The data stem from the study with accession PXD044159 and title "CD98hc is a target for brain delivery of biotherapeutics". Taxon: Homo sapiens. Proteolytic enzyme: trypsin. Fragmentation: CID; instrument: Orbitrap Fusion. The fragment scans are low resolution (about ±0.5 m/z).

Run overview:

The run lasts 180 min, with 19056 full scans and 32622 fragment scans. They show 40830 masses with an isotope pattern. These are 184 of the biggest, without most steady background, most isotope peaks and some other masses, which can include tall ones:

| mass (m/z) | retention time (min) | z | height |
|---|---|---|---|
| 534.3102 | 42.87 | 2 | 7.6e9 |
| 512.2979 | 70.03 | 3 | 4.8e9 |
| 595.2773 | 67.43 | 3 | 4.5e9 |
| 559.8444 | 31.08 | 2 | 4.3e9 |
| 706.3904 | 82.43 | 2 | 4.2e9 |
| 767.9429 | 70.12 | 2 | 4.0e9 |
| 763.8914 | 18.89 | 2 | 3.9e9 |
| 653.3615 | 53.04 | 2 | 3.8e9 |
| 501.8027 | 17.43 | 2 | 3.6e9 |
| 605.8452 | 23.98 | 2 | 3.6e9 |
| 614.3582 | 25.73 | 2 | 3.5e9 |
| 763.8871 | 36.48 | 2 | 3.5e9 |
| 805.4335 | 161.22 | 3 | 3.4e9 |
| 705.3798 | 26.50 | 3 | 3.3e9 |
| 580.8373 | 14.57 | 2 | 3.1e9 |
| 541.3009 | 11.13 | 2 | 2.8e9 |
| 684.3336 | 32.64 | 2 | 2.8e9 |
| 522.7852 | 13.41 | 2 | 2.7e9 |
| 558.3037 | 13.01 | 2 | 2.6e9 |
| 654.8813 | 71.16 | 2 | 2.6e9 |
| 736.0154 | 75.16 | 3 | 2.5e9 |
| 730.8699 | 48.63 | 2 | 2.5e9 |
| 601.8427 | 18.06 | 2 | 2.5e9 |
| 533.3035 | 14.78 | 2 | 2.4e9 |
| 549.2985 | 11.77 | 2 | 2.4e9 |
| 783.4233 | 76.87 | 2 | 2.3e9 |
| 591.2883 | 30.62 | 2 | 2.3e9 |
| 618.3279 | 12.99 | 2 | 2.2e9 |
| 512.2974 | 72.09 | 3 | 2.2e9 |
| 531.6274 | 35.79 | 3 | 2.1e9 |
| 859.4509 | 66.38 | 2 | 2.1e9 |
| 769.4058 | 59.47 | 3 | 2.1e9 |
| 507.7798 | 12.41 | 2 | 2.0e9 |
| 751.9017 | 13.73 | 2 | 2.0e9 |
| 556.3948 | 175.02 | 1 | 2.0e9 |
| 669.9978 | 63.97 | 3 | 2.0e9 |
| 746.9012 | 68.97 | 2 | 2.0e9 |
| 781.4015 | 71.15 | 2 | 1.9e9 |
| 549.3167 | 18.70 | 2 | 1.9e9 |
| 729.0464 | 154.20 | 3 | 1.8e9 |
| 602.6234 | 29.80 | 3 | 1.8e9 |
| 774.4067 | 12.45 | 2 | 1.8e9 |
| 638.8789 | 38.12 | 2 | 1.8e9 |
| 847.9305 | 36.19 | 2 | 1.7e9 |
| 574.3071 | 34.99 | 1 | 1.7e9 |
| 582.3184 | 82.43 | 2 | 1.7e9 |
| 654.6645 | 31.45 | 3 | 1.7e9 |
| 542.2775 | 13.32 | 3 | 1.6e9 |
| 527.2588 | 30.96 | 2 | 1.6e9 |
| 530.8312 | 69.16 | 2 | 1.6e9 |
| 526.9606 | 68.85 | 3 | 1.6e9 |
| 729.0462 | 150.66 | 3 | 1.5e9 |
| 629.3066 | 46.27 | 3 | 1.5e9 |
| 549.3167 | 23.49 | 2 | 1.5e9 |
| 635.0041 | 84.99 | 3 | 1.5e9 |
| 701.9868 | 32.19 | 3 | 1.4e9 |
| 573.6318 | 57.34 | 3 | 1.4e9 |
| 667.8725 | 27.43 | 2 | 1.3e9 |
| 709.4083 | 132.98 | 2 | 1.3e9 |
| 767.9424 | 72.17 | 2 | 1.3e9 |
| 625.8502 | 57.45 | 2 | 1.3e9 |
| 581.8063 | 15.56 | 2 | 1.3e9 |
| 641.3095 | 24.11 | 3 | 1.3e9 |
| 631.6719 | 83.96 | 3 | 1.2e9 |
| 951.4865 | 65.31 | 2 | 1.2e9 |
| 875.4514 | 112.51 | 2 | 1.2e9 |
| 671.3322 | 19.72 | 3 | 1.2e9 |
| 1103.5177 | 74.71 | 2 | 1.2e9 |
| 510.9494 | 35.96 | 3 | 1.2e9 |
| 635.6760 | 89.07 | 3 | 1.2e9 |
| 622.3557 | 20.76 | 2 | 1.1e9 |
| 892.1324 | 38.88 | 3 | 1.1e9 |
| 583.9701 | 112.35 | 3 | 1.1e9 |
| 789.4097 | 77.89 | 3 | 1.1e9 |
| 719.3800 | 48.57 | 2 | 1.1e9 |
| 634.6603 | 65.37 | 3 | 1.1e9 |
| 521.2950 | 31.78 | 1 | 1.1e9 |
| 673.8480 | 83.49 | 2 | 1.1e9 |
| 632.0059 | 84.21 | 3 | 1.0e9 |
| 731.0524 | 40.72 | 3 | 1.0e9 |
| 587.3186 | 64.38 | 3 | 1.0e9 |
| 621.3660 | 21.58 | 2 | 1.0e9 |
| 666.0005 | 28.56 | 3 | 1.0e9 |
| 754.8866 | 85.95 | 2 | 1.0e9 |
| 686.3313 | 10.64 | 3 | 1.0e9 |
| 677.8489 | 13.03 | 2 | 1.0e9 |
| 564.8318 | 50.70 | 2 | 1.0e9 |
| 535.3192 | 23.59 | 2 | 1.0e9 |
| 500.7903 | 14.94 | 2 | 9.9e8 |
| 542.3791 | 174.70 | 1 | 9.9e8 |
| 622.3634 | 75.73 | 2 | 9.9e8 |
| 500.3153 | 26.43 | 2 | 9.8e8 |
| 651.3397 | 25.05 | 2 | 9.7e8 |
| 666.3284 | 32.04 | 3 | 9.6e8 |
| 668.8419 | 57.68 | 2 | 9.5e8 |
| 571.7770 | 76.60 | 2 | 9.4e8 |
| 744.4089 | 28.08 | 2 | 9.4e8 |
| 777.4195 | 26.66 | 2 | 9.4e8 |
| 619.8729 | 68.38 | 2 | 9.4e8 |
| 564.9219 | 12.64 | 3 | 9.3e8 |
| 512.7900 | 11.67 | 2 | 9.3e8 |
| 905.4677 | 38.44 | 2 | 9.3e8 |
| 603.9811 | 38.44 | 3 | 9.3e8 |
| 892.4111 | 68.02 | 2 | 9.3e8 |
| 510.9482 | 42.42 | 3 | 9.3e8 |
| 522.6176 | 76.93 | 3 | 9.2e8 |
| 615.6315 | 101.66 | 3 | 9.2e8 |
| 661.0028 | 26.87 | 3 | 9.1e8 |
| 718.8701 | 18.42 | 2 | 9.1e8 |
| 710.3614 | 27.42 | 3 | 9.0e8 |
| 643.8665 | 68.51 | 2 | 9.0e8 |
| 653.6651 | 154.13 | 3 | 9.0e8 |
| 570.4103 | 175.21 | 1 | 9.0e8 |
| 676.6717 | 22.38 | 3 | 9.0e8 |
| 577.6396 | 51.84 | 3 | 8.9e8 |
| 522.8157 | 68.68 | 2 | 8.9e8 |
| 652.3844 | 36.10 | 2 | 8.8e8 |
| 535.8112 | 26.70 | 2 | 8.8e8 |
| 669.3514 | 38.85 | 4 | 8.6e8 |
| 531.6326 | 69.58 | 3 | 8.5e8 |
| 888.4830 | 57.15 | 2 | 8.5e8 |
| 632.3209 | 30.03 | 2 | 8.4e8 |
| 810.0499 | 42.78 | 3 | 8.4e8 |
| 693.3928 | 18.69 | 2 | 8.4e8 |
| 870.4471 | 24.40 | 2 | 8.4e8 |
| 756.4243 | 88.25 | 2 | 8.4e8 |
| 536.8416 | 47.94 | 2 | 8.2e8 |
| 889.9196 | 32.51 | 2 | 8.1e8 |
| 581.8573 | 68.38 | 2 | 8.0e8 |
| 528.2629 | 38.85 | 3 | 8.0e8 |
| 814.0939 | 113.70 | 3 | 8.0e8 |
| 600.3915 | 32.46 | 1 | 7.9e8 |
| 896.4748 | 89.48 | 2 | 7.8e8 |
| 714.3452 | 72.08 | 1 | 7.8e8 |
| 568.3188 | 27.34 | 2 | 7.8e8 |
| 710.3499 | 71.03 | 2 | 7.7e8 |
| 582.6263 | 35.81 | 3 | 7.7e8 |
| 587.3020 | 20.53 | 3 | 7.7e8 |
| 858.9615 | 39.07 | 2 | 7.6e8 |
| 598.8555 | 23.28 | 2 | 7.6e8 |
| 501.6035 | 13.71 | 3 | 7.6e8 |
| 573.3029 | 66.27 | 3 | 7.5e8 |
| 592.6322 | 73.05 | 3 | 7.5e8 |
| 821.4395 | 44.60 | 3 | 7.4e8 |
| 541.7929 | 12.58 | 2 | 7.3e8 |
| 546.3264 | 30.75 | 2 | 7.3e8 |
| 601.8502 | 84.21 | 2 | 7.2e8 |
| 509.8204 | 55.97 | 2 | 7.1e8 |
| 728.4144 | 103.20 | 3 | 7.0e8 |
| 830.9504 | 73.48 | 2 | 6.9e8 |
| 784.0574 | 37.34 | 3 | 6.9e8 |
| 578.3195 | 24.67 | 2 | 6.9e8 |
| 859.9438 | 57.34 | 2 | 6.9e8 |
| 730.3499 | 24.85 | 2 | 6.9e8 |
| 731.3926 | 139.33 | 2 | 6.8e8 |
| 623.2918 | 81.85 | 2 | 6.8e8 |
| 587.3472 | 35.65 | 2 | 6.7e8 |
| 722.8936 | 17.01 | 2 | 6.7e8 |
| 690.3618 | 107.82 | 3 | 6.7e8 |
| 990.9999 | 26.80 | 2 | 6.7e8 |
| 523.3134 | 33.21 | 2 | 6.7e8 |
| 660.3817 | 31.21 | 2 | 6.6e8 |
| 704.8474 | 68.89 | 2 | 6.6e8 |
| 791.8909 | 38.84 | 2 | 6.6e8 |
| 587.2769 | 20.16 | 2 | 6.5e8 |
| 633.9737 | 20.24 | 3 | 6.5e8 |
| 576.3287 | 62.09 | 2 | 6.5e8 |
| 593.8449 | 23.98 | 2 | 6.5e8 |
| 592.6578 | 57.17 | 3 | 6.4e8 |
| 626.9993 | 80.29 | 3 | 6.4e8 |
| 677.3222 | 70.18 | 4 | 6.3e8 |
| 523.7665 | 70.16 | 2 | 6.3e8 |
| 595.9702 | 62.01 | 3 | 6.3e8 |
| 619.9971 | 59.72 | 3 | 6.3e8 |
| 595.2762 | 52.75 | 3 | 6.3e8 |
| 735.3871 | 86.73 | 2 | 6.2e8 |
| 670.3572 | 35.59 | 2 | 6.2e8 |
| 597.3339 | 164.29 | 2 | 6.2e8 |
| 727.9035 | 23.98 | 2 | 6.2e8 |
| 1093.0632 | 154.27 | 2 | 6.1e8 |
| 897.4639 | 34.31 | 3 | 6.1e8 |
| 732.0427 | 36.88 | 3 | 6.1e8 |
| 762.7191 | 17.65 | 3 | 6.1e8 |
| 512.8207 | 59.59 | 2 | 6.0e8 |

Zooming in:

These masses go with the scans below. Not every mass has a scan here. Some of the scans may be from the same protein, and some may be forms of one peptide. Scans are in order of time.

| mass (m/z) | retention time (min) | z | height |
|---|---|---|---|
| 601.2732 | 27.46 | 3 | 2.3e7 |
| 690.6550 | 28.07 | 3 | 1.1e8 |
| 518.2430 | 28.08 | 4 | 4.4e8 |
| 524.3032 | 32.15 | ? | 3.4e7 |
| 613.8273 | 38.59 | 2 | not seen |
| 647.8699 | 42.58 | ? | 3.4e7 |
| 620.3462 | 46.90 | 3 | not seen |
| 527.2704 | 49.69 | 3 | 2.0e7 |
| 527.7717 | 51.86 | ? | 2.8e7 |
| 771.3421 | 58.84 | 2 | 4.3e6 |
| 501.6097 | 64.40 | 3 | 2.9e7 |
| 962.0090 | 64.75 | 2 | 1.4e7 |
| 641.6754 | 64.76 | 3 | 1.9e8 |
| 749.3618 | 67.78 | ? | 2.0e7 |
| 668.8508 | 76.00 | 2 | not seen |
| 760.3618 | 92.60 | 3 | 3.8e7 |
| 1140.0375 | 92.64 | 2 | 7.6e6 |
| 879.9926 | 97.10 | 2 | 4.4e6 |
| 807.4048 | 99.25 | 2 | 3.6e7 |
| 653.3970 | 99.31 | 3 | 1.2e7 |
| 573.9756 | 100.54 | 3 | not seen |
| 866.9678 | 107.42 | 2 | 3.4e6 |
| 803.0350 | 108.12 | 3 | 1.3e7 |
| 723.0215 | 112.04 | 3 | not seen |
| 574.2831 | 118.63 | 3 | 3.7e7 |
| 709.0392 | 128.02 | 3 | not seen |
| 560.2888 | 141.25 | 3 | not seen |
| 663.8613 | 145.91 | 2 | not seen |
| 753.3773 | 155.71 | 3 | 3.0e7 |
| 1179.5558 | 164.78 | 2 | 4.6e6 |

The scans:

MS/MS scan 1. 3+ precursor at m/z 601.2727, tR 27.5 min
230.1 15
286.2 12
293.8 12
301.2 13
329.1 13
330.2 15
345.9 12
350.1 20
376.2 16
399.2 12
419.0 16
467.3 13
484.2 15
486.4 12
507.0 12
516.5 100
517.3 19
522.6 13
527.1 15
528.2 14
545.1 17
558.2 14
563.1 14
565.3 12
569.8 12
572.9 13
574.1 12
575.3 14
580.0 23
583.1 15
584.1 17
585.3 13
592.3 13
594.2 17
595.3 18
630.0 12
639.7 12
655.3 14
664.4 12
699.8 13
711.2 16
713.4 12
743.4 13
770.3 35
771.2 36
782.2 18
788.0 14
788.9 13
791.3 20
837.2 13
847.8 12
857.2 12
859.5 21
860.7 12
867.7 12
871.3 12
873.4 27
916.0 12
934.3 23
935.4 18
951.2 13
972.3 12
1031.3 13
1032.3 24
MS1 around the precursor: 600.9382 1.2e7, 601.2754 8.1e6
What each peak is: 399.2 y_3, 837.2 y_6, 934.3 y_7, 1031.3 y_8, 516.5 y_8^2, 664.4 y_12^2, 545.1 b_3, 527.1 b_3-H2O, 770.3 b_6 or b_12^2, 935.4 y_7 M+1
Putative peptide: (+229.16)-DEAGPAPPC(+57.02)MM(+15.99)HSR at M+1
Assignment confidence: 65%
Also possible: (+229.16)-DEAGPAPPC(+57.02)M(+15.99)MHSR at M+1 [30%]
Same sequence; the site is what is uncertain.

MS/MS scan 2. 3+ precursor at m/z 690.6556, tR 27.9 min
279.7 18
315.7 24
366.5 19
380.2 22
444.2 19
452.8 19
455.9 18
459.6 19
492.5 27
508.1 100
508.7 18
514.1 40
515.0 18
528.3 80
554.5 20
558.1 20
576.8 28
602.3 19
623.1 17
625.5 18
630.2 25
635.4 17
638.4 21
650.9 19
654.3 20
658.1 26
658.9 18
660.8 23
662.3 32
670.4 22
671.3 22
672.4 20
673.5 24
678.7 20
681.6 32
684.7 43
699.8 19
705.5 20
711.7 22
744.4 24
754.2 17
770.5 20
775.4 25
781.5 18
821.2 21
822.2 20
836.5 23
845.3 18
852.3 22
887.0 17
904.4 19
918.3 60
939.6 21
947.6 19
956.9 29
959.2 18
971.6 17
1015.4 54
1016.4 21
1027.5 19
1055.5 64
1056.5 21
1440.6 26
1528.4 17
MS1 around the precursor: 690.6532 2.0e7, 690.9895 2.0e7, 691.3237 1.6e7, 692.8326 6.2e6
What each peak is: 821.2 y_6, 918.3 y_7, 459.6 y_7^2, 1015.4 y_8, 508.1 y_8^2, 1440.6 y_13, 630.2 b_3, 315.7 b_3^2, 380.2 b_4^2, 444.2 b_6^2, 1055.5 b_8, 528.3 b_8^2, 576.8 b_9^2, 625.5 b_10^2, 705.5 b_11^2, 836.5 b_13^2, 939.6 b_15-H2O^2, 602.3 a_3, 684.7 precursor-H2O^3, 1016.4 y_8 M+1, 1056.5 b_8 M+1
Putative peptide: (+229.16)-ERDEAGPAPPC(+57.02)MMHSR
Assignment confidence: 99%

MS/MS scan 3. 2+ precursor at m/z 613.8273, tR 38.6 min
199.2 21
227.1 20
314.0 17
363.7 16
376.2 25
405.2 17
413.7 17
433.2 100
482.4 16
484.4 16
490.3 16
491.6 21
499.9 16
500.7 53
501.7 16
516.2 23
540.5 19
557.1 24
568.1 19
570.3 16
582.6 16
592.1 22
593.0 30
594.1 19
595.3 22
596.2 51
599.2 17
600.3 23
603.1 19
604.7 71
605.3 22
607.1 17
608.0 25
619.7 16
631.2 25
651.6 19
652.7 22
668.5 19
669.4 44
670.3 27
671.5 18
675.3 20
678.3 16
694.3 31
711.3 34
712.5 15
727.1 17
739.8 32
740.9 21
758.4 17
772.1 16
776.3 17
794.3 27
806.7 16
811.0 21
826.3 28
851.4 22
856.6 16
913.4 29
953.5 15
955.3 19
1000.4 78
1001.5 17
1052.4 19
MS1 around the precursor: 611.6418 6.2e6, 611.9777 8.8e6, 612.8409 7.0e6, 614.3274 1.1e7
What each peak is: 376.2 y_1, 433.2 y_2, 596.2 y_3, 711.3 y_4, 826.3 y_5, 413.7 y_5^2, 913.4 y_6, 1000.4 y_7, 500.7 y_7^2, 227.1 b_2, 516.2 b_5, 631.2 b_6, 794.3 b_7, 851.4 b_8, 694.3 y_4-NH3, 776.3 b_7-H2O, 199.2 a_2, 604.7 precursor-H2O^2, 712.5 y_4 M+1, 1001.5 y_7 M+1
Putative peptide: ILSSDDYGK(+229.16)
Assignment confidence: 99%

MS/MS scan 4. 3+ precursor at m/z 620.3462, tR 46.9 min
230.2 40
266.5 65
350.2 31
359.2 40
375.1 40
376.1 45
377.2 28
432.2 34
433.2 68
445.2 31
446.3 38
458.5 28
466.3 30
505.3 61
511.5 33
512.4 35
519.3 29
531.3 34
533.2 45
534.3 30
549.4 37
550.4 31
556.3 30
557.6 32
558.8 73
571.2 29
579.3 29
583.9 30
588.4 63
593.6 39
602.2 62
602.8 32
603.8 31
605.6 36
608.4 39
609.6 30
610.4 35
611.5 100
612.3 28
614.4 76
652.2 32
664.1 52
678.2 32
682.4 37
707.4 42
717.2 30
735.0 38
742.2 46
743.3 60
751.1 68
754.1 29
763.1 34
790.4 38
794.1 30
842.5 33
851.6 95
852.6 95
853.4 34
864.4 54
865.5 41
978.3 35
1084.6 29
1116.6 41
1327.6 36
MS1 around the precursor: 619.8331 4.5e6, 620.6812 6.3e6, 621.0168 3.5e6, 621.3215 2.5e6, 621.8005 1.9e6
What each peak is: 376.1 y_1, 1116.6 y_8, 558.8 y_8^2, 664.1 y_10^2, 707.4 y_11^2, 751.1 y_12^2, 359.2 b_1, 446.3 b_2, 533.2 b_3, 743.3 b_5, 1327.6 b_11, 742.2 b_12^2, 458.5 y_6-NH3^2, 505.3 a_3, 614.4 precursor-H2O^3
Putative peptide: (+229.16)-ESSPIPSPTSDRK(+229.16)
Assignment confidence: 99%

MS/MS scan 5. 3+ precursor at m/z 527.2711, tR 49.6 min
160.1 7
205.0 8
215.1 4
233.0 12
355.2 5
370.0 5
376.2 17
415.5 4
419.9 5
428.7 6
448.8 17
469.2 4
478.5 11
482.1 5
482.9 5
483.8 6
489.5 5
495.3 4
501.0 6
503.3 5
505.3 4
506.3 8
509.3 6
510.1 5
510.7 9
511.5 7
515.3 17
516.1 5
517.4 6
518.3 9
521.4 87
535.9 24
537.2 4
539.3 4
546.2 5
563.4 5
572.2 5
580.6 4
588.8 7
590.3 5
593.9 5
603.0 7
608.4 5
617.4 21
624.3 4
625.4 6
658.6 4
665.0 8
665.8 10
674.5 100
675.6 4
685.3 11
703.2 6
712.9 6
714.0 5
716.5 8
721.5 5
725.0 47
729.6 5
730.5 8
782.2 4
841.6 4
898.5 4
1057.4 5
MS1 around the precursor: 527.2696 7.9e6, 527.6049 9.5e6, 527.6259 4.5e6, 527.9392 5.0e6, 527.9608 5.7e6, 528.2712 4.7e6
What each peak is: 376.2 y_1, 489.5 y_2, 590.3 y_3, 428.7 y_5^2, 478.5 y_6^2, 535.9 y_7^2, 617.4 y_8^2, 674.5 y_9^2, 725.0 y_10^2, 233.0 b_2, 510.1 b_4, 625.4 b_5, 546.2 b_9^2, 603.0 b_10^2, 215.1 b_2-H2O, 665.8 y_9-NH3^2 or y_9-H2O^2, 521.4 precursor-H2O^3
Putative peptide: MTNYDVEHTIK(+229.16)
Assignment confidence: 99%

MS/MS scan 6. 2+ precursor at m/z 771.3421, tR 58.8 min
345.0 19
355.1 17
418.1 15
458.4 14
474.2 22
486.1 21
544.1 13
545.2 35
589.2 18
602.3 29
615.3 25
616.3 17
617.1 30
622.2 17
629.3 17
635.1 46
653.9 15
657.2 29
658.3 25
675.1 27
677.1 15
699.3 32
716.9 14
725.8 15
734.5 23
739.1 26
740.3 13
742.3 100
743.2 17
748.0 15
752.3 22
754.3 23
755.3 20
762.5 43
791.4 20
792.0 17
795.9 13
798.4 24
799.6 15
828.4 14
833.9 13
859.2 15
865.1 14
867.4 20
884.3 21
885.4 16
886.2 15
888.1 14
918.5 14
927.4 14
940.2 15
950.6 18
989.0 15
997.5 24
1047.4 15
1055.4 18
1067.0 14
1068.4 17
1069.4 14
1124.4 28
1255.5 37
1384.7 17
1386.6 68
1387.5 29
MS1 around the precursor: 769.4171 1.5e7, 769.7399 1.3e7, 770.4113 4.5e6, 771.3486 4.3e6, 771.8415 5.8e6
What each peak is: 418.1 y_3, 940.2 y_8, 997.5 y_9, 1068.4 y_10, 474.2 b_2, 545.2 b_3, 602.3 b_4, 699.3 b_5, 867.4 b_7, 1124.4 b_9, 1255.5 b_10, 1386.6 b_11, 657.2 y_5-H2O, 752.3 b_6-H2O, 742.3 a_6, 762.5 precursor-H2O^2, 1387.5 b_11 M+1
Putative peptide: (+229.16)-DEAGPAPPC(+57.02)MMH
Assignment confidence: 99%

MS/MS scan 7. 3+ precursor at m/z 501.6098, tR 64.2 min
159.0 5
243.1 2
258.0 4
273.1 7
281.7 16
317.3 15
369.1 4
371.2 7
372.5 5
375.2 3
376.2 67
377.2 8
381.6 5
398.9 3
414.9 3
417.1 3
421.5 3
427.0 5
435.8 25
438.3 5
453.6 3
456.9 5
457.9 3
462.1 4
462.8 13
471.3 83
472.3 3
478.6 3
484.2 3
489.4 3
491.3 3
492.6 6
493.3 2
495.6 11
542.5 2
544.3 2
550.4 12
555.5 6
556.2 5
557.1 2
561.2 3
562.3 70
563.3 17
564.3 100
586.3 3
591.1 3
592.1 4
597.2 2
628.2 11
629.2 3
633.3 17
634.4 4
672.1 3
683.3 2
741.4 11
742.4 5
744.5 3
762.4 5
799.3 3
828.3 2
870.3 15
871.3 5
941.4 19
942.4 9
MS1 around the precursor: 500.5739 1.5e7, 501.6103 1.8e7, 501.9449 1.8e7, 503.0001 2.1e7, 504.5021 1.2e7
What each peak is: 376.2 y_1, 562.3 y_2, 281.7 y_2^2, 633.3 y_3, 317.3 y_3^2, 762.4 y_4, 438.3 y_5^2, 628.2 b_5, 741.4 b_6, 371.2 b_6^2, 870.3 b_7, 435.8 b_7^2, 941.4 b_8, 471.3 b_8^2, 564.3 b_9^2, 544.3 y_2-H2O, 495.6 precursor-H2O^3, 159.0 imm(W), 377.2 y_1 M+1, 563.3 y_2 M+1, 629.2 b_5 M+1, 634.4 y_3 M+1, 742.4 b_6 M+1, 871.3 b_7 M+1, 942.4 b_8 M+1
Putative peptide: RENEVLEAWK(+229.16)
Assignment confidence: 99%

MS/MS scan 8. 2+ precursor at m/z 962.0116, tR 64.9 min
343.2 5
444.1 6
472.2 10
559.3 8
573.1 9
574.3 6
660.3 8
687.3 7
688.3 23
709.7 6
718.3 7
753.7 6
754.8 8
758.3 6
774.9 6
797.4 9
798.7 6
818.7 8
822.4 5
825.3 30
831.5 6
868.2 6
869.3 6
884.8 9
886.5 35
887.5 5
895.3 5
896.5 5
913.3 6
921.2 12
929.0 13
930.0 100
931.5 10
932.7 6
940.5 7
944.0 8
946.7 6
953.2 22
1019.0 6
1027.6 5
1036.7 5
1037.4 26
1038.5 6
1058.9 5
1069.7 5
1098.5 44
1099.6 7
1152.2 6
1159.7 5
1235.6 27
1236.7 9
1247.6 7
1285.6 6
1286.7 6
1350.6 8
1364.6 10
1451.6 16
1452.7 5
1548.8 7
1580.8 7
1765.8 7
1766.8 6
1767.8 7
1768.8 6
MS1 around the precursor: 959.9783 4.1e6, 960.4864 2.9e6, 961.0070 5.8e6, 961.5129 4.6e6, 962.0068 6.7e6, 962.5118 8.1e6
What each peak is: 687.3 y_6, 758.3 y_7, 886.5 y_8, 1098.5 y_10, 1235.6 y_11, 1451.6 y_13, 1580.8 y_14, 343.2 b_1, 472.2 b_2, 688.3 b_4, 825.3 b_5, 1037.4 b_7, 1548.8 b_12, 660.3 a_4, 797.4 a_5, 1364.6 y_12 or b_10, 953.2 precursor-H2O^2, 887.5 y_8 M+1, 1038.5 b_7 M+1, 1099.6 y_10 M+1, 1236.7 y_11 M+1, 1452.7 y_13 M+1
Putative peptide: (+229.16)-LESEHPDQAQAILSR
Assignment confidence: 99%

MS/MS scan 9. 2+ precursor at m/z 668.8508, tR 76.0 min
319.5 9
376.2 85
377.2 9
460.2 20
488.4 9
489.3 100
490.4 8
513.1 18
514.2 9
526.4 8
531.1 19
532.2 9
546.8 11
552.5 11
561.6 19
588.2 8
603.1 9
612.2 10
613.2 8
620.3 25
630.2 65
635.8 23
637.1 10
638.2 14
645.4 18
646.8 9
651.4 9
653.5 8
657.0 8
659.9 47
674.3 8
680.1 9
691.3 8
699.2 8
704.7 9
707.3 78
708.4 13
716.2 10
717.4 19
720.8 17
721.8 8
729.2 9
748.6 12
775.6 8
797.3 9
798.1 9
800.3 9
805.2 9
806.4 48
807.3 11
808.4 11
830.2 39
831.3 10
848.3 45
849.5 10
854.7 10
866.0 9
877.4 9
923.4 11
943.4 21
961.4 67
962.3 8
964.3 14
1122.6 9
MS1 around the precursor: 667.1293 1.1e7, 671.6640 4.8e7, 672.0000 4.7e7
What each peak is: 376.2 y_1, 489.3 y_2, 620.3 y_3, 707.3 y_4, 806.4 y_5, 877.4 y_6, 546.8 y_8^2, 460.2 b_4, 531.1 b_5, 630.2 b_6, 717.4 b_7, 848.3 b_8, 961.4 b_9, 513.1 b_5-H2O, 612.2 b_6-H2O, 699.2 b_7-H2O, 830.2 b_8-H2O, 943.4 b_9-H2O, 659.9 precursor-H2O^2, 377.2 y_1 M+1, 490.4 y_2 M+1, 532.2 b_5 M+1, 708.4 y_4 M+1, 807.3 y_5 M+1, 831.3 b_8-H2O M+1, 962.3 b_9 M+1
Putative peptide: DEQSAVSMLK(+229.16)
Assignment confidence: 99%

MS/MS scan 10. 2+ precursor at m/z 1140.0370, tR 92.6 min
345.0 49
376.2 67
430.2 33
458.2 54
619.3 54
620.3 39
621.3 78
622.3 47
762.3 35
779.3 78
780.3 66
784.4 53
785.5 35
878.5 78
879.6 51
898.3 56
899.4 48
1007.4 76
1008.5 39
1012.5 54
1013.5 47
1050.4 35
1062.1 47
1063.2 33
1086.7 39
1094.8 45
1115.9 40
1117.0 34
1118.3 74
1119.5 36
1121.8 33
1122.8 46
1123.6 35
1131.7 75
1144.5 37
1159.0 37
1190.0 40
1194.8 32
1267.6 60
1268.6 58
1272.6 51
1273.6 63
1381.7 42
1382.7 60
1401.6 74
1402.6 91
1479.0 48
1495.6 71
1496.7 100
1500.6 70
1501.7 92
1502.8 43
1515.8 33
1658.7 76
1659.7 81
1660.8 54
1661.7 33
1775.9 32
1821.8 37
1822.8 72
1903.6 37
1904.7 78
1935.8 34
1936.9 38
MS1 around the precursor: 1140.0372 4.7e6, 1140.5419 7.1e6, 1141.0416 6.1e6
What each peak is: 376.2 y_1, 619.3 y_4, 779.3 y_5, 878.5 y_6, 1007.4 y_7, 1267.6 y_9, 1381.7 y_10, 1495.6 y_11, 1658.7 y_12, 1821.8 y_13, 345.0 b_1, 458.2 b_2, 621.3 b_3, 784.4 b_4, 898.3 b_5, 1012.5 b_6, 1272.6 b_8, 1401.6 b_9, 1500.6 b_10, 430.2 a_2, 785.5 b_4 M+1, 879.6 y_6 M+1, 1008.5 y_7 M+1, 1268.6 y_9 M+1, 1659.7 y_12 M+1
Putative peptide: (+229.16)-DIYYNNMEEVC(+57.02)GGEK(+229.16)
Assignment confidence: 99%

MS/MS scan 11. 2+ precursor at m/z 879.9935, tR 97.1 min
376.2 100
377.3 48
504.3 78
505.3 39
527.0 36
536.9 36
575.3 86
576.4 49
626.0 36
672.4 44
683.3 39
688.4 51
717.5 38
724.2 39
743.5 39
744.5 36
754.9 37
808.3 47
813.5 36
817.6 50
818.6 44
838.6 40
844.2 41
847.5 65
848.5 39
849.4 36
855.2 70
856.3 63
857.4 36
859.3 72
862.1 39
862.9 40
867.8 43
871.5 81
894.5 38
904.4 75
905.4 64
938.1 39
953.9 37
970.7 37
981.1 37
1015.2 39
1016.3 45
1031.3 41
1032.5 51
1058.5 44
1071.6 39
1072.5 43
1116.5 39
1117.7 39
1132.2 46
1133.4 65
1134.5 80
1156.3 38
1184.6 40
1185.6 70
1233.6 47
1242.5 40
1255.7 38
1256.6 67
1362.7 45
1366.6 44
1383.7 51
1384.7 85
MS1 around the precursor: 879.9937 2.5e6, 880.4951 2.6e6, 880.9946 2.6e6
What each peak is: 376.2 y_1, 504.3 y_2, 575.3 y_3, 688.4 y_4, 904.4 y_6, 1032.5 y_7, 1133.4 y_8, 527.0 b_5, 1071.6 b_10, 1184.6 b_11, 1255.7 b_12, 1383.7 b_13
Putative peptide: LNVAEVTQSEIAQK(+229.16)
Assignment confidence: 99%

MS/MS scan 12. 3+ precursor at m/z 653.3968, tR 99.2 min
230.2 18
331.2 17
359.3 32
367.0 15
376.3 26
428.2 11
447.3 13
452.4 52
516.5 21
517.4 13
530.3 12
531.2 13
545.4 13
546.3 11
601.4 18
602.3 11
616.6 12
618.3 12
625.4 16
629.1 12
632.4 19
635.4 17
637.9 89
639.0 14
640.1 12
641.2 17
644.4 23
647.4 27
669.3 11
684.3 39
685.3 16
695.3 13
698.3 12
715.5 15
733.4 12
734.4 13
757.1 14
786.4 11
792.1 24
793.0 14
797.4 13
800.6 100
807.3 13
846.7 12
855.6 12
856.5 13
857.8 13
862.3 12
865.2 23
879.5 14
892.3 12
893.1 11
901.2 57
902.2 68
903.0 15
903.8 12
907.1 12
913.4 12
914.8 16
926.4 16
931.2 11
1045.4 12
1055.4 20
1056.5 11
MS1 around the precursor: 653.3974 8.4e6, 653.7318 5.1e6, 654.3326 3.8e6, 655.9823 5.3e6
What each peak is: 376.3 y_1, 733.4 y_2, 846.7 y_3, 452.4 y_4^2, 637.9 y_7^2, 800.6 y_10^2, 359.3 b_1, 684.3 b_4, 797.4 b_5, 926.4 b_6, 1055.4 b_7, 715.5 y_2-H2O, 331.2 a_1, 428.2 a_2, 685.3 b_4 M+1, 1056.5 b_7 M+1
Putative peptide: (+229.16)-EPIDIEEGIK(+229.16)K(+229.16)
Assignment confidence: 99%

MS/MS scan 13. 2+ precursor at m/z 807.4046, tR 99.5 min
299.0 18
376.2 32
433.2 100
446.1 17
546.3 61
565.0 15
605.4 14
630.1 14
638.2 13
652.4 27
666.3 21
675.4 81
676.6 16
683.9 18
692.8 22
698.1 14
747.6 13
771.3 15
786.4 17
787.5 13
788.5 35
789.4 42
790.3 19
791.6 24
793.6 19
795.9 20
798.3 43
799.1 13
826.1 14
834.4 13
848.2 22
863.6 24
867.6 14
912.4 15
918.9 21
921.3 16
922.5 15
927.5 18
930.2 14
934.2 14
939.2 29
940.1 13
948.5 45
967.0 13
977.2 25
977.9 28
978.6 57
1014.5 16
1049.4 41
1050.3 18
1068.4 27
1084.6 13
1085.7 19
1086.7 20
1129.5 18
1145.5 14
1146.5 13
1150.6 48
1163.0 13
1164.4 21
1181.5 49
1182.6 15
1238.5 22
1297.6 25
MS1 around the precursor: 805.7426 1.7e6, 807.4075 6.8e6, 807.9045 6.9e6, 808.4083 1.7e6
What each peak is: 376.2 y_1, 433.2 y_2, 546.3 y_3, 675.4 y_4, 788.5 y_5, 948.5 y_6, 1049.4 y_7, 1150.6 y_8, 1297.6 y_9, 692.8 y_10^2, 565.0 b_5, 666.3 b_6, 826.1 b_7, 939.2 b_8, 1068.4 b_9, 1181.5 b_10, 1238.5 b_11, 299.0 b_3-H2O, 446.1 b_4-H2O, 921.3 b_8-H2O, 1164.4 b_10-NH3, 638.2 a_6, 798.3 precursor-H2O^2, 940.1 b_8 M+1, 1050.3 y_7 M+1, 1182.6 b_10 M+1
Putative peptide: NDSFTTC(+57.02)IELGK(+229.16)
Assignment confidence: 99%

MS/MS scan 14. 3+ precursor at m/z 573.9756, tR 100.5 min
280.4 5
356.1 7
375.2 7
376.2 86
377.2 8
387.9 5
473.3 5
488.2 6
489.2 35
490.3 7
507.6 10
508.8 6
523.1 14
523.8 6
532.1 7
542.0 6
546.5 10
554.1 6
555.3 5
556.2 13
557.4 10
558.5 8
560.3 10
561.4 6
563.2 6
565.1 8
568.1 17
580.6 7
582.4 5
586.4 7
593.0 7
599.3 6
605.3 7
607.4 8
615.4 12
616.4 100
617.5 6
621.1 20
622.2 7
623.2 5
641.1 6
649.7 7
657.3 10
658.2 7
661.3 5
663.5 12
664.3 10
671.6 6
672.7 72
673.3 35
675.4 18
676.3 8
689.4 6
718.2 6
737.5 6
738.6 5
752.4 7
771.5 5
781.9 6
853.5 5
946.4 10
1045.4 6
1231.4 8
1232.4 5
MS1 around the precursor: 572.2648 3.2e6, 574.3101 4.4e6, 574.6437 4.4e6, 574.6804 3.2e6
What each peak is: 376.2 y_1, 489.2 y_2, 560.3 y_3, 675.4 y_4, 532.1 y_7^2, 356.1 b_3, 556.2 b_5, 657.3 b_6, 946.4 b_8, 1045.4 b_9, 523.1 b_9^2, 616.4 b_11^2, 672.7 b_12^2, 607.4 b_11-H2O^2, 664.3 b_12-H2O^2 or b_12-NH3^2, 568.1 precursor-H2O^3, 377.2 y_1 M+1, 490.3 y_2 M+1, 676.3 y_4 M+1
Putative peptide: QVQSLTC(+57.02)EVDALK(+229.16)
Assignment confidence: 99%

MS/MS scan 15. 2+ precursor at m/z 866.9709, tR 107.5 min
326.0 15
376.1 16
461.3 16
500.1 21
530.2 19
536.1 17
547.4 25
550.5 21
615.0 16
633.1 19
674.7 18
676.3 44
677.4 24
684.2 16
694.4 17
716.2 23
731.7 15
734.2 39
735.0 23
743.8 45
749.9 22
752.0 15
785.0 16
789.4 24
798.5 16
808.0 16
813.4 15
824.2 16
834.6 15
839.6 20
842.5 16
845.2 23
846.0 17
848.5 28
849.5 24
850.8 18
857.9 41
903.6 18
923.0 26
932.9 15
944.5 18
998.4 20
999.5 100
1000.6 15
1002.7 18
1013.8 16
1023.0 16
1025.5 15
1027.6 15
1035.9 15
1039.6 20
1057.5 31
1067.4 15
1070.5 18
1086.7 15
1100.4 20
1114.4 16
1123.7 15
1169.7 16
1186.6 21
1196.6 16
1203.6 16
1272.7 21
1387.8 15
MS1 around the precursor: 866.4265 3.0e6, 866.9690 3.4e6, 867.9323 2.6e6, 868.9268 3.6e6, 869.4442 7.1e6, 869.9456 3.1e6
What each peak is: 376.1 y_1, 547.4 y_3, 676.3 y_4, 789.4 y_5, 999.5 y_7, 1100.4 y_8, 1272.7 y_10, 1387.8 y_11, 694.4 y_11^2, 743.8 y_12^2, 461.3 b_4, 633.1 b_6, 734.2 b_7, 944.5 b_9, 1057.5 b_10, 1186.6 b_11, 530.2 y_3-NH3, 500.1 b_5-H2O, 716.2 b_7-H2O, 813.4 b_8-H2O, 1039.6 b_10-H2O, 857.9 precursor-H2O^2, 677.4 y_4 M+1, 1000.6 y_7 M+1
Putative peptide: FVVDGDTPLIENGK(+229.16)
Assignment confidence: 99%

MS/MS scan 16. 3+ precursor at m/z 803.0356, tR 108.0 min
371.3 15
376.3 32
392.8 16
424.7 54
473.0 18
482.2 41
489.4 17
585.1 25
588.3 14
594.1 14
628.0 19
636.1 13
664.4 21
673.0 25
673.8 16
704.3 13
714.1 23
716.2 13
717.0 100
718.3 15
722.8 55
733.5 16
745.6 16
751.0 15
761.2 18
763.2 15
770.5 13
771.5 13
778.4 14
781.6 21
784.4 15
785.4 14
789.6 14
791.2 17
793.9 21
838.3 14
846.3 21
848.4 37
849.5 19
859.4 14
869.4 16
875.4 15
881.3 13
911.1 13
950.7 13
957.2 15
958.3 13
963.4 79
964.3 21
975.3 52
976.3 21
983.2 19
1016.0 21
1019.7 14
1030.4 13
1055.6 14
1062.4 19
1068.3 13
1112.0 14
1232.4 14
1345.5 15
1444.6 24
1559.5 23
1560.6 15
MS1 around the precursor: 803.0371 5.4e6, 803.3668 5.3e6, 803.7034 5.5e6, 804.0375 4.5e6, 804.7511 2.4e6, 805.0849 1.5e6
What each peak is: 376.3 y_1, 489.4 y_2, 636.1 y_3, 848.4 y_5, 424.7 y_5^2, 963.4 y_6, 482.2 y_6^2, 1062.4 y_7, 588.3 y_8^2, 717.0 y_10^2, 781.6 y_11^2, 983.2 y_14^2, 718.3 b_5, 846.3 b_6, 975.3 b_7, 1232.4 b_9, 1345.5 b_10, 1444.6 b_11, 722.8 b_11^2, 1559.5 b_12, 585.1 b_4-H2O, 957.2 b_7-H2O, 664.4 b_10-H2O^2, 849.5 y_5 M+1, 964.3 y_6 M+1, 976.3 b_7 M+1, 1560.6 b_12 M+1
Putative peptide: QWQC(+57.02)DQEPC(+57.02)LVDPDM(+15.99)IK(+229.16)
Assignment confidence: 95%

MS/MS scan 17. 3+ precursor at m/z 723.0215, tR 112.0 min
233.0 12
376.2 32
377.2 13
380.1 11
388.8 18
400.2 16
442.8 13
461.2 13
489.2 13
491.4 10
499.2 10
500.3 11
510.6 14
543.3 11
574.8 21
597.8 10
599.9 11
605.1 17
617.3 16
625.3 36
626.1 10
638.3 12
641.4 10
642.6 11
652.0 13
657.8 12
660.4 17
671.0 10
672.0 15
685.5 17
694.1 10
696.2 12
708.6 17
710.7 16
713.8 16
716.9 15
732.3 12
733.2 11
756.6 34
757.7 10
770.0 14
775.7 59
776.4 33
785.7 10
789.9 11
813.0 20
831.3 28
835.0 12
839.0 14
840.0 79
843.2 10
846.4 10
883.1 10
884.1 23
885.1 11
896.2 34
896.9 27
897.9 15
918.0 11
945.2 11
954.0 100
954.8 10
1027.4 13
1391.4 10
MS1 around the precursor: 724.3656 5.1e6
What each peak is: 491.4 y_2, 776.4 y_4, 388.8 y_4^2, 625.3 y_8^2, 775.7 y_10^2, 840.0 y_11^2, 954.0 y_13^2, 1027.4 y_14^2, 685.5 y_14^3, 489.2 b_4, 617.3 b_5, 732.3 b_6, 1391.4 b_11, 696.2 b_11^2, 839.0 b_13^2, 461.2 a_4, 376.2 y_1 or b_3, 510.6 b_8^2 or y_6^2, 896.2 b_14^2 or y_12^2
Putative peptide: IFDLQDWTQEDERDK(+229.16)
Assignment confidence: 99%

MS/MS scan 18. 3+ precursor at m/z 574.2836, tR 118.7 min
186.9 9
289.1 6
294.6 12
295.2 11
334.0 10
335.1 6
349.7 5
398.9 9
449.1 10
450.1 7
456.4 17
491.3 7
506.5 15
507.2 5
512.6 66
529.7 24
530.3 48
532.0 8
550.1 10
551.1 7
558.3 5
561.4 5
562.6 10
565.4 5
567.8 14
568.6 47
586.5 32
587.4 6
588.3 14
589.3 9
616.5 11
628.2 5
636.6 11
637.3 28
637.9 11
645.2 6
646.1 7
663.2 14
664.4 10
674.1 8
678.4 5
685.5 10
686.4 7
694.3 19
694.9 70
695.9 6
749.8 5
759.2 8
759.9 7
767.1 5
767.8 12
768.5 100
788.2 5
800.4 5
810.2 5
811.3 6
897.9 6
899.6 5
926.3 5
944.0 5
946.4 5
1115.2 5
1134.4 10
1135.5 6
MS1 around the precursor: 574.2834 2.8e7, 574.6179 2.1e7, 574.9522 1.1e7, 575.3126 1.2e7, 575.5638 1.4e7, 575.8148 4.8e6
What each peak is: 491.3 y_2, 588.3 y_3, 294.6 y_3^2, 398.9 y_5^2, 456.4 y_6^2, 529.7 y_7^2, 586.5 y_8^2, 637.3 y_9^2, 694.3 y_10^2, 767.8 y_11^2, 512.6 y_11^3, 186.9 b_2, 334.0 b_3, 449.1 b_4, 550.1 b_5, 663.2 b_6, 810.2 b_7, 645.2 b_6-H2O, 568.6 precursor-H2O^3
Putative peptide: DAFDTLFDHAPDK(+229.16)
Assignment confidence: 99%

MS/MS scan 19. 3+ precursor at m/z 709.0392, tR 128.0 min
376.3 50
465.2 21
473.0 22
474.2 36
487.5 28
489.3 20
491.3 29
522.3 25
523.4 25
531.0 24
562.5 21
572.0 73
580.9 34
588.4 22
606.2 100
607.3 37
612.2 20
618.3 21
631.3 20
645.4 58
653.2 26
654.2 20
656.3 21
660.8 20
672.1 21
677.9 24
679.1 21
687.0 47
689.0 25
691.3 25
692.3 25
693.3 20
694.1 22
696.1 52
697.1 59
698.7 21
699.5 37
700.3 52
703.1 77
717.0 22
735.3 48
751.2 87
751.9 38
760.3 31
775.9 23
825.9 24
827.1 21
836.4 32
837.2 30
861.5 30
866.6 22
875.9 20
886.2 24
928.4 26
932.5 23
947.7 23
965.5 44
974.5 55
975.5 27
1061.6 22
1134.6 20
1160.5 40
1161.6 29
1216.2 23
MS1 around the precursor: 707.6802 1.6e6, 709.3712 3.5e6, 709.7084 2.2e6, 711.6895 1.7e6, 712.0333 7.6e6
What each peak is: 376.3 y_1, 491.3 y_2, 606.2 y_3, 735.3 y_4, 836.4 y_5, 965.5 y_6, 618.3 b_3, 861.5 b_5, 974.5 b_6, 1061.6 b_7, 1160.5 b_8, 580.9 b_8^2, 645.4 b_9^2, 696.1 b_10^2, 760.3 b_11^2, 875.9 b_13^2, 522.3 b_7-H2O^2, 572.0 b_8-H2O^2, 687.0 b_10-H2O^2, 703.1 precursor-H2O^3, 607.3 y_3 M+1, 975.5 b_6 M+1, 1161.6 b_8 M+1
Putative peptide: (+229.16)-FQIQDISVETEDN(+0.98)K(+229.16)
Assignment confidence: 99%

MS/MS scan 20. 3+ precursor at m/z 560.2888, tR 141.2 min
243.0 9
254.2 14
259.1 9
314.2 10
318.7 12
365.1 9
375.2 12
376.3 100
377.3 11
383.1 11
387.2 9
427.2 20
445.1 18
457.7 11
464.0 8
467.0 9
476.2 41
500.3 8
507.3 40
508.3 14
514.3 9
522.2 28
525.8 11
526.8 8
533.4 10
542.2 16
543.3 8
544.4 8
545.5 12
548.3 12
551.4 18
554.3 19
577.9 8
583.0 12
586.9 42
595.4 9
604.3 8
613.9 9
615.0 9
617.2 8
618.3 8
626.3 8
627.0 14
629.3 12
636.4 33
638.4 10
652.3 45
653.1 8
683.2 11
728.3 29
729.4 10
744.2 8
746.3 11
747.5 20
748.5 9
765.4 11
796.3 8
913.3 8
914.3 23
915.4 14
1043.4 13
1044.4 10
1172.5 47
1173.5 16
What each peak is: 376.3 y_1, 507.3 y_2, 254.2 y_2^2, 636.4 y_3, 318.7 y_3^2, 765.4 y_4, 383.1 y_4^2, 476.2 y_5^2, 525.8 y_6^2, 627.0 y_8^2, 683.2 y_9^2, 314.2 b_3, 427.2 b_4, 514.3 b_5, 629.3 b_6, 728.3 b_7, 365.1 b_7^2, 457.7 b_8^2, 1043.4 b_9, 522.2 b_9^2, 1172.5 b_10, 586.9 b_10^2, 652.3 b_11^2, 577.9 b_10-H2O^2, 554.3 precursor-H2O^3, 377.3 y_1 M+1, 508.3 y_2 M+1, 729.4 b_7 M+1, 1044.4 b_9 M+1, 1173.5 b_10 M+1
Putative peptide: LAEISDVWEEMK(+229.16)
Assignment confidence: 99%

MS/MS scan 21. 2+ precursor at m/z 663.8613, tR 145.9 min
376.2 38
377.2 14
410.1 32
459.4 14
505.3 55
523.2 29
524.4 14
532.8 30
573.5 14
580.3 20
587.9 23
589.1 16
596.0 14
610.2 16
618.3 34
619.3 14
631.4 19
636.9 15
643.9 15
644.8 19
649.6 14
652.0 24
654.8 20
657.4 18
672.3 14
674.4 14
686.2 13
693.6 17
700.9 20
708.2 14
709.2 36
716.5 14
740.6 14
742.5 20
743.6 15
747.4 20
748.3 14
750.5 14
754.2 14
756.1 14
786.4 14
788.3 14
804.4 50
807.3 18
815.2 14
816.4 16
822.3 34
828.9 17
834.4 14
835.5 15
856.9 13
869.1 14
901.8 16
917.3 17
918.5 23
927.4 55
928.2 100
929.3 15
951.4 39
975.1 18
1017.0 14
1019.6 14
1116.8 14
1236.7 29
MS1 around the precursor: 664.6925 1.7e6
What each peak is: 376.2 y_1, 505.3 y_2, 618.3 y_3, 747.4 y_4, 804.4 y_5, 917.3 y_6, 459.4 y_6^2, 532.8 y_7^2, 410.1 b_3, 523.2 b_4, 580.3 b_5, 709.2 b_6, 822.3 b_7, 951.4 b_8, 786.4 y_5-H2O, 654.8 precursor-H2O^2, 619.3 y_3 M+1
Putative peptide: DFFLGELEK(+229.16)
Assignment confidence: 99%

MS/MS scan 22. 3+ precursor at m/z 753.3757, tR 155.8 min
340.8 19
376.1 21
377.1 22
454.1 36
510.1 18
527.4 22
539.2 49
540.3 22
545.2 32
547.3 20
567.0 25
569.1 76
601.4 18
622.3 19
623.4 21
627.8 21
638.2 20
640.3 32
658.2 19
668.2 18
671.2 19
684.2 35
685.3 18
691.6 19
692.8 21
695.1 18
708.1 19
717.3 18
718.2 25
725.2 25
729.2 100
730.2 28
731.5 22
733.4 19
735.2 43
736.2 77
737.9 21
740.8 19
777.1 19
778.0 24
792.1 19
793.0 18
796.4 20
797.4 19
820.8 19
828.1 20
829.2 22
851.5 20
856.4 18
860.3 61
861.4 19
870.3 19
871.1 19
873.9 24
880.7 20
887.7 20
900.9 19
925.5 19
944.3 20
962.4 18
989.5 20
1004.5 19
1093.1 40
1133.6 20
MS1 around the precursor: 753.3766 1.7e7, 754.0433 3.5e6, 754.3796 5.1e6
What each peak is: 376.1 y_1, 539.2 y_2, 668.2 y_3, 796.4 y_4, 925.5 y_5, 627.8 y_8^2, 684.2 y_9^2, 545.2 b_5, 792.1 b_7, 1004.5 b_9, 1133.6 b_10, 860.3 b_15^2, 540.3 y_2 M+1
Putative peptide: TSEQVC(+57.02)SVLESLEQEYK(+229.16)
Assignment confidence: 99%

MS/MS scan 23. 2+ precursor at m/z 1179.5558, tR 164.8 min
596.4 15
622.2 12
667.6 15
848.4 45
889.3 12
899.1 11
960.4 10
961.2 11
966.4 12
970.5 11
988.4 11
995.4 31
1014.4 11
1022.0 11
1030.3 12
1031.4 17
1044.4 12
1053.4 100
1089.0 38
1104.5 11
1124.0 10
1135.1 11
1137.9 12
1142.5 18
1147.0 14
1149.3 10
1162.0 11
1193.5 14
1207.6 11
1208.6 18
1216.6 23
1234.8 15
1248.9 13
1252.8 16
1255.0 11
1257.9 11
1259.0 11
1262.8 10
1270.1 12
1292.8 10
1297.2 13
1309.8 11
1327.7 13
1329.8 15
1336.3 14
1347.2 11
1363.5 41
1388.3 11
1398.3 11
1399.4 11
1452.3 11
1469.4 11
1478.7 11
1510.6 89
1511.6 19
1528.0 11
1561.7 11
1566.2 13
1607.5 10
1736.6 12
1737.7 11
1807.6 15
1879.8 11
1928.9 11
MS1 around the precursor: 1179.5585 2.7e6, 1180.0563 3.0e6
What each peak is: 622.2 y_6, 848.4 y_8, 995.4 y_9, 1142.5 y_10, 1928.9 y_19, 889.3 b_7, 960.4 b_8, 1031.4 b_9, 1216.6 b_11, 1363.5 b_12, 1510.6 b_13, 1736.6 b_15, 1511.6 b_13 M+1, 1737.7 b_15 M+1
Putative peptide: (+229.16)-LSGGDDDAAGQFFPEAAQVAY
Assignment confidence: 99%

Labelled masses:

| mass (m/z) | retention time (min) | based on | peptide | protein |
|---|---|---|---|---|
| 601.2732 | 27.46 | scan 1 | (+229.16)-DEAGPAPPC(+57.02)MM(+15.99)HSR at M+1 (site uncertain) | TINAGL1 |
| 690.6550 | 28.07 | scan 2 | (+229.16)-ERDEAGPAPPC(+57.02)MMHSR | TINAGL1 |
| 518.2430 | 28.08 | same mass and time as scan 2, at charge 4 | (+229.16)-ERDEAGPAPPC(+57.02)MMHSR | TINAGL1 |
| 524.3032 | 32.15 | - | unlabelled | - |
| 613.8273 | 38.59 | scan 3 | ILSSDDYGK(+229.16) | SPTBN1 |
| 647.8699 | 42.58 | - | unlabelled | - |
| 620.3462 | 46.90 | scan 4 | (+229.16)-ESSPIPSPTSDRK(+229.16) | SPTBN1 |
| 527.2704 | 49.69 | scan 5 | MTNYDVEHTIK(+229.16) | ANXA6 |
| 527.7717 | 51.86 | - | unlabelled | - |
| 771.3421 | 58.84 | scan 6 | (+229.16)-DEAGPAPPC(+57.02)MMH | TINAGL1 |
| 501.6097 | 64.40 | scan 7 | RENEVLEAWK(+229.16) | SPTBN1 |
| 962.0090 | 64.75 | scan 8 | (+229.16)-LESEHPDQAQAILSR | SPTBN1 |
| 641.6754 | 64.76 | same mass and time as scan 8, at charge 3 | (+229.16)-LESEHPDQAQAILSR | SPTBN1 |
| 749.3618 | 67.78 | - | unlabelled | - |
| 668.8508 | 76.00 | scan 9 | DEQSAVSMLK(+229.16) | SPTBN1 |
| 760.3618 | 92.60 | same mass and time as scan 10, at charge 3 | (+229.16)-DIYYNNMEEVC(+57.02)GGEK(+229.16) | ATL3 |
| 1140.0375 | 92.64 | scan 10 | (+229.16)-DIYYNNMEEVC(+57.02)GGEK(+229.16) | ATL3 |
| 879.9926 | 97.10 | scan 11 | LNVAEVTQSEIAQK(+229.16) | PARVA |
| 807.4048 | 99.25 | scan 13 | NDSFTTC(+57.02)IELGK(+229.16) | SPTBN1 |
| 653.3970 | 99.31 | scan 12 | (+229.16)-EPIDIEEGIK(+229.16)K(+229.16) | SUCLA2 |
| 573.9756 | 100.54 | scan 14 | QVQSLTC(+57.02)EVDALK(+229.16) | VIM |
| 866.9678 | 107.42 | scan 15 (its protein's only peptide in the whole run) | FVVDGDTPLIENGK(+229.16) | MYO1D (rests on one peptide) |
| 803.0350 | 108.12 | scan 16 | QWQC(+57.02)DQEPC(+57.02)LVDPDM(+15.99)IK(+229.16) | TINAGL1 |
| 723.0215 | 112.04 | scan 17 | IFDLQDWTQEDERDK(+229.16) | SUCLA2 |
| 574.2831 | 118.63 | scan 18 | DAFDTLFDHAPDK(+229.16) | PARVA (or a close relative) |
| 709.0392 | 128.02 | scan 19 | (+229.16)-FQIQDISVETEDN(+0.98)K(+229.16) | SPTBN1 (or a close relative) |
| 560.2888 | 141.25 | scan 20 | LAEISDVWEEMK(+229.16) | SPTBN1 |
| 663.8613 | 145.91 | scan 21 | DFFLGELEK(+229.16) | TRIO |
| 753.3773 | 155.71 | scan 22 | TSEQVC(+57.02)SVLESLEQEYK(+229.16) | TRIO |
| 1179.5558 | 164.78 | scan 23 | (+229.16)-LSGGDDDAAGQFFPEAAQVAY | ANXA6 |

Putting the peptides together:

- Scans 1, 2, 6 and 16: 4 peptides of Tubulointerstitial nephritis antigen-like (TINAGL1, Q9GZM7). These scans cover residues 132-148 and 299-314 of its 467 residues.
- Scans 3, 4, 7, 8, 9, 13, 19 and 20: 8 peptides of Spectrin beta chain, non-erythrocytic 1 (SPTBN1, Q01082). These scans cover residues 157-170, 660-668, 1022-1048, 1623-1632, 1885-1894, 1964-1975 and 2163-2175 of its 2364 residues. 1 of the peptides could also come from a close relative.
- Scans 5 and 23: 2 peptides of Annexin A6 (ANXA6, P08133). These scans cover residues 320-340 and 569-579 of its 673 residues.
- Scans 11 and 18: 2 peptides of Alpha-parvin (PARVA, Q9NVD7). These scans cover residues 141-154 and 248-260 of its 372 residues. 1 of the peptides could also come from a close relative.
- Scans 12 and 17: 2 peptides of Succinate--CoA ligase [ADP-forming] subunit beta, mitochondrial (SUCLA2, Q9P2R7). These scans cover residues 206-216 and 288-302 of its 463 residues.
- Scans 21 and 22: 2 peptides of Triple functional domain protein (TRIO, O75962). These scans cover residues 1019-1035 and 2028-2036 of its 3097 residues.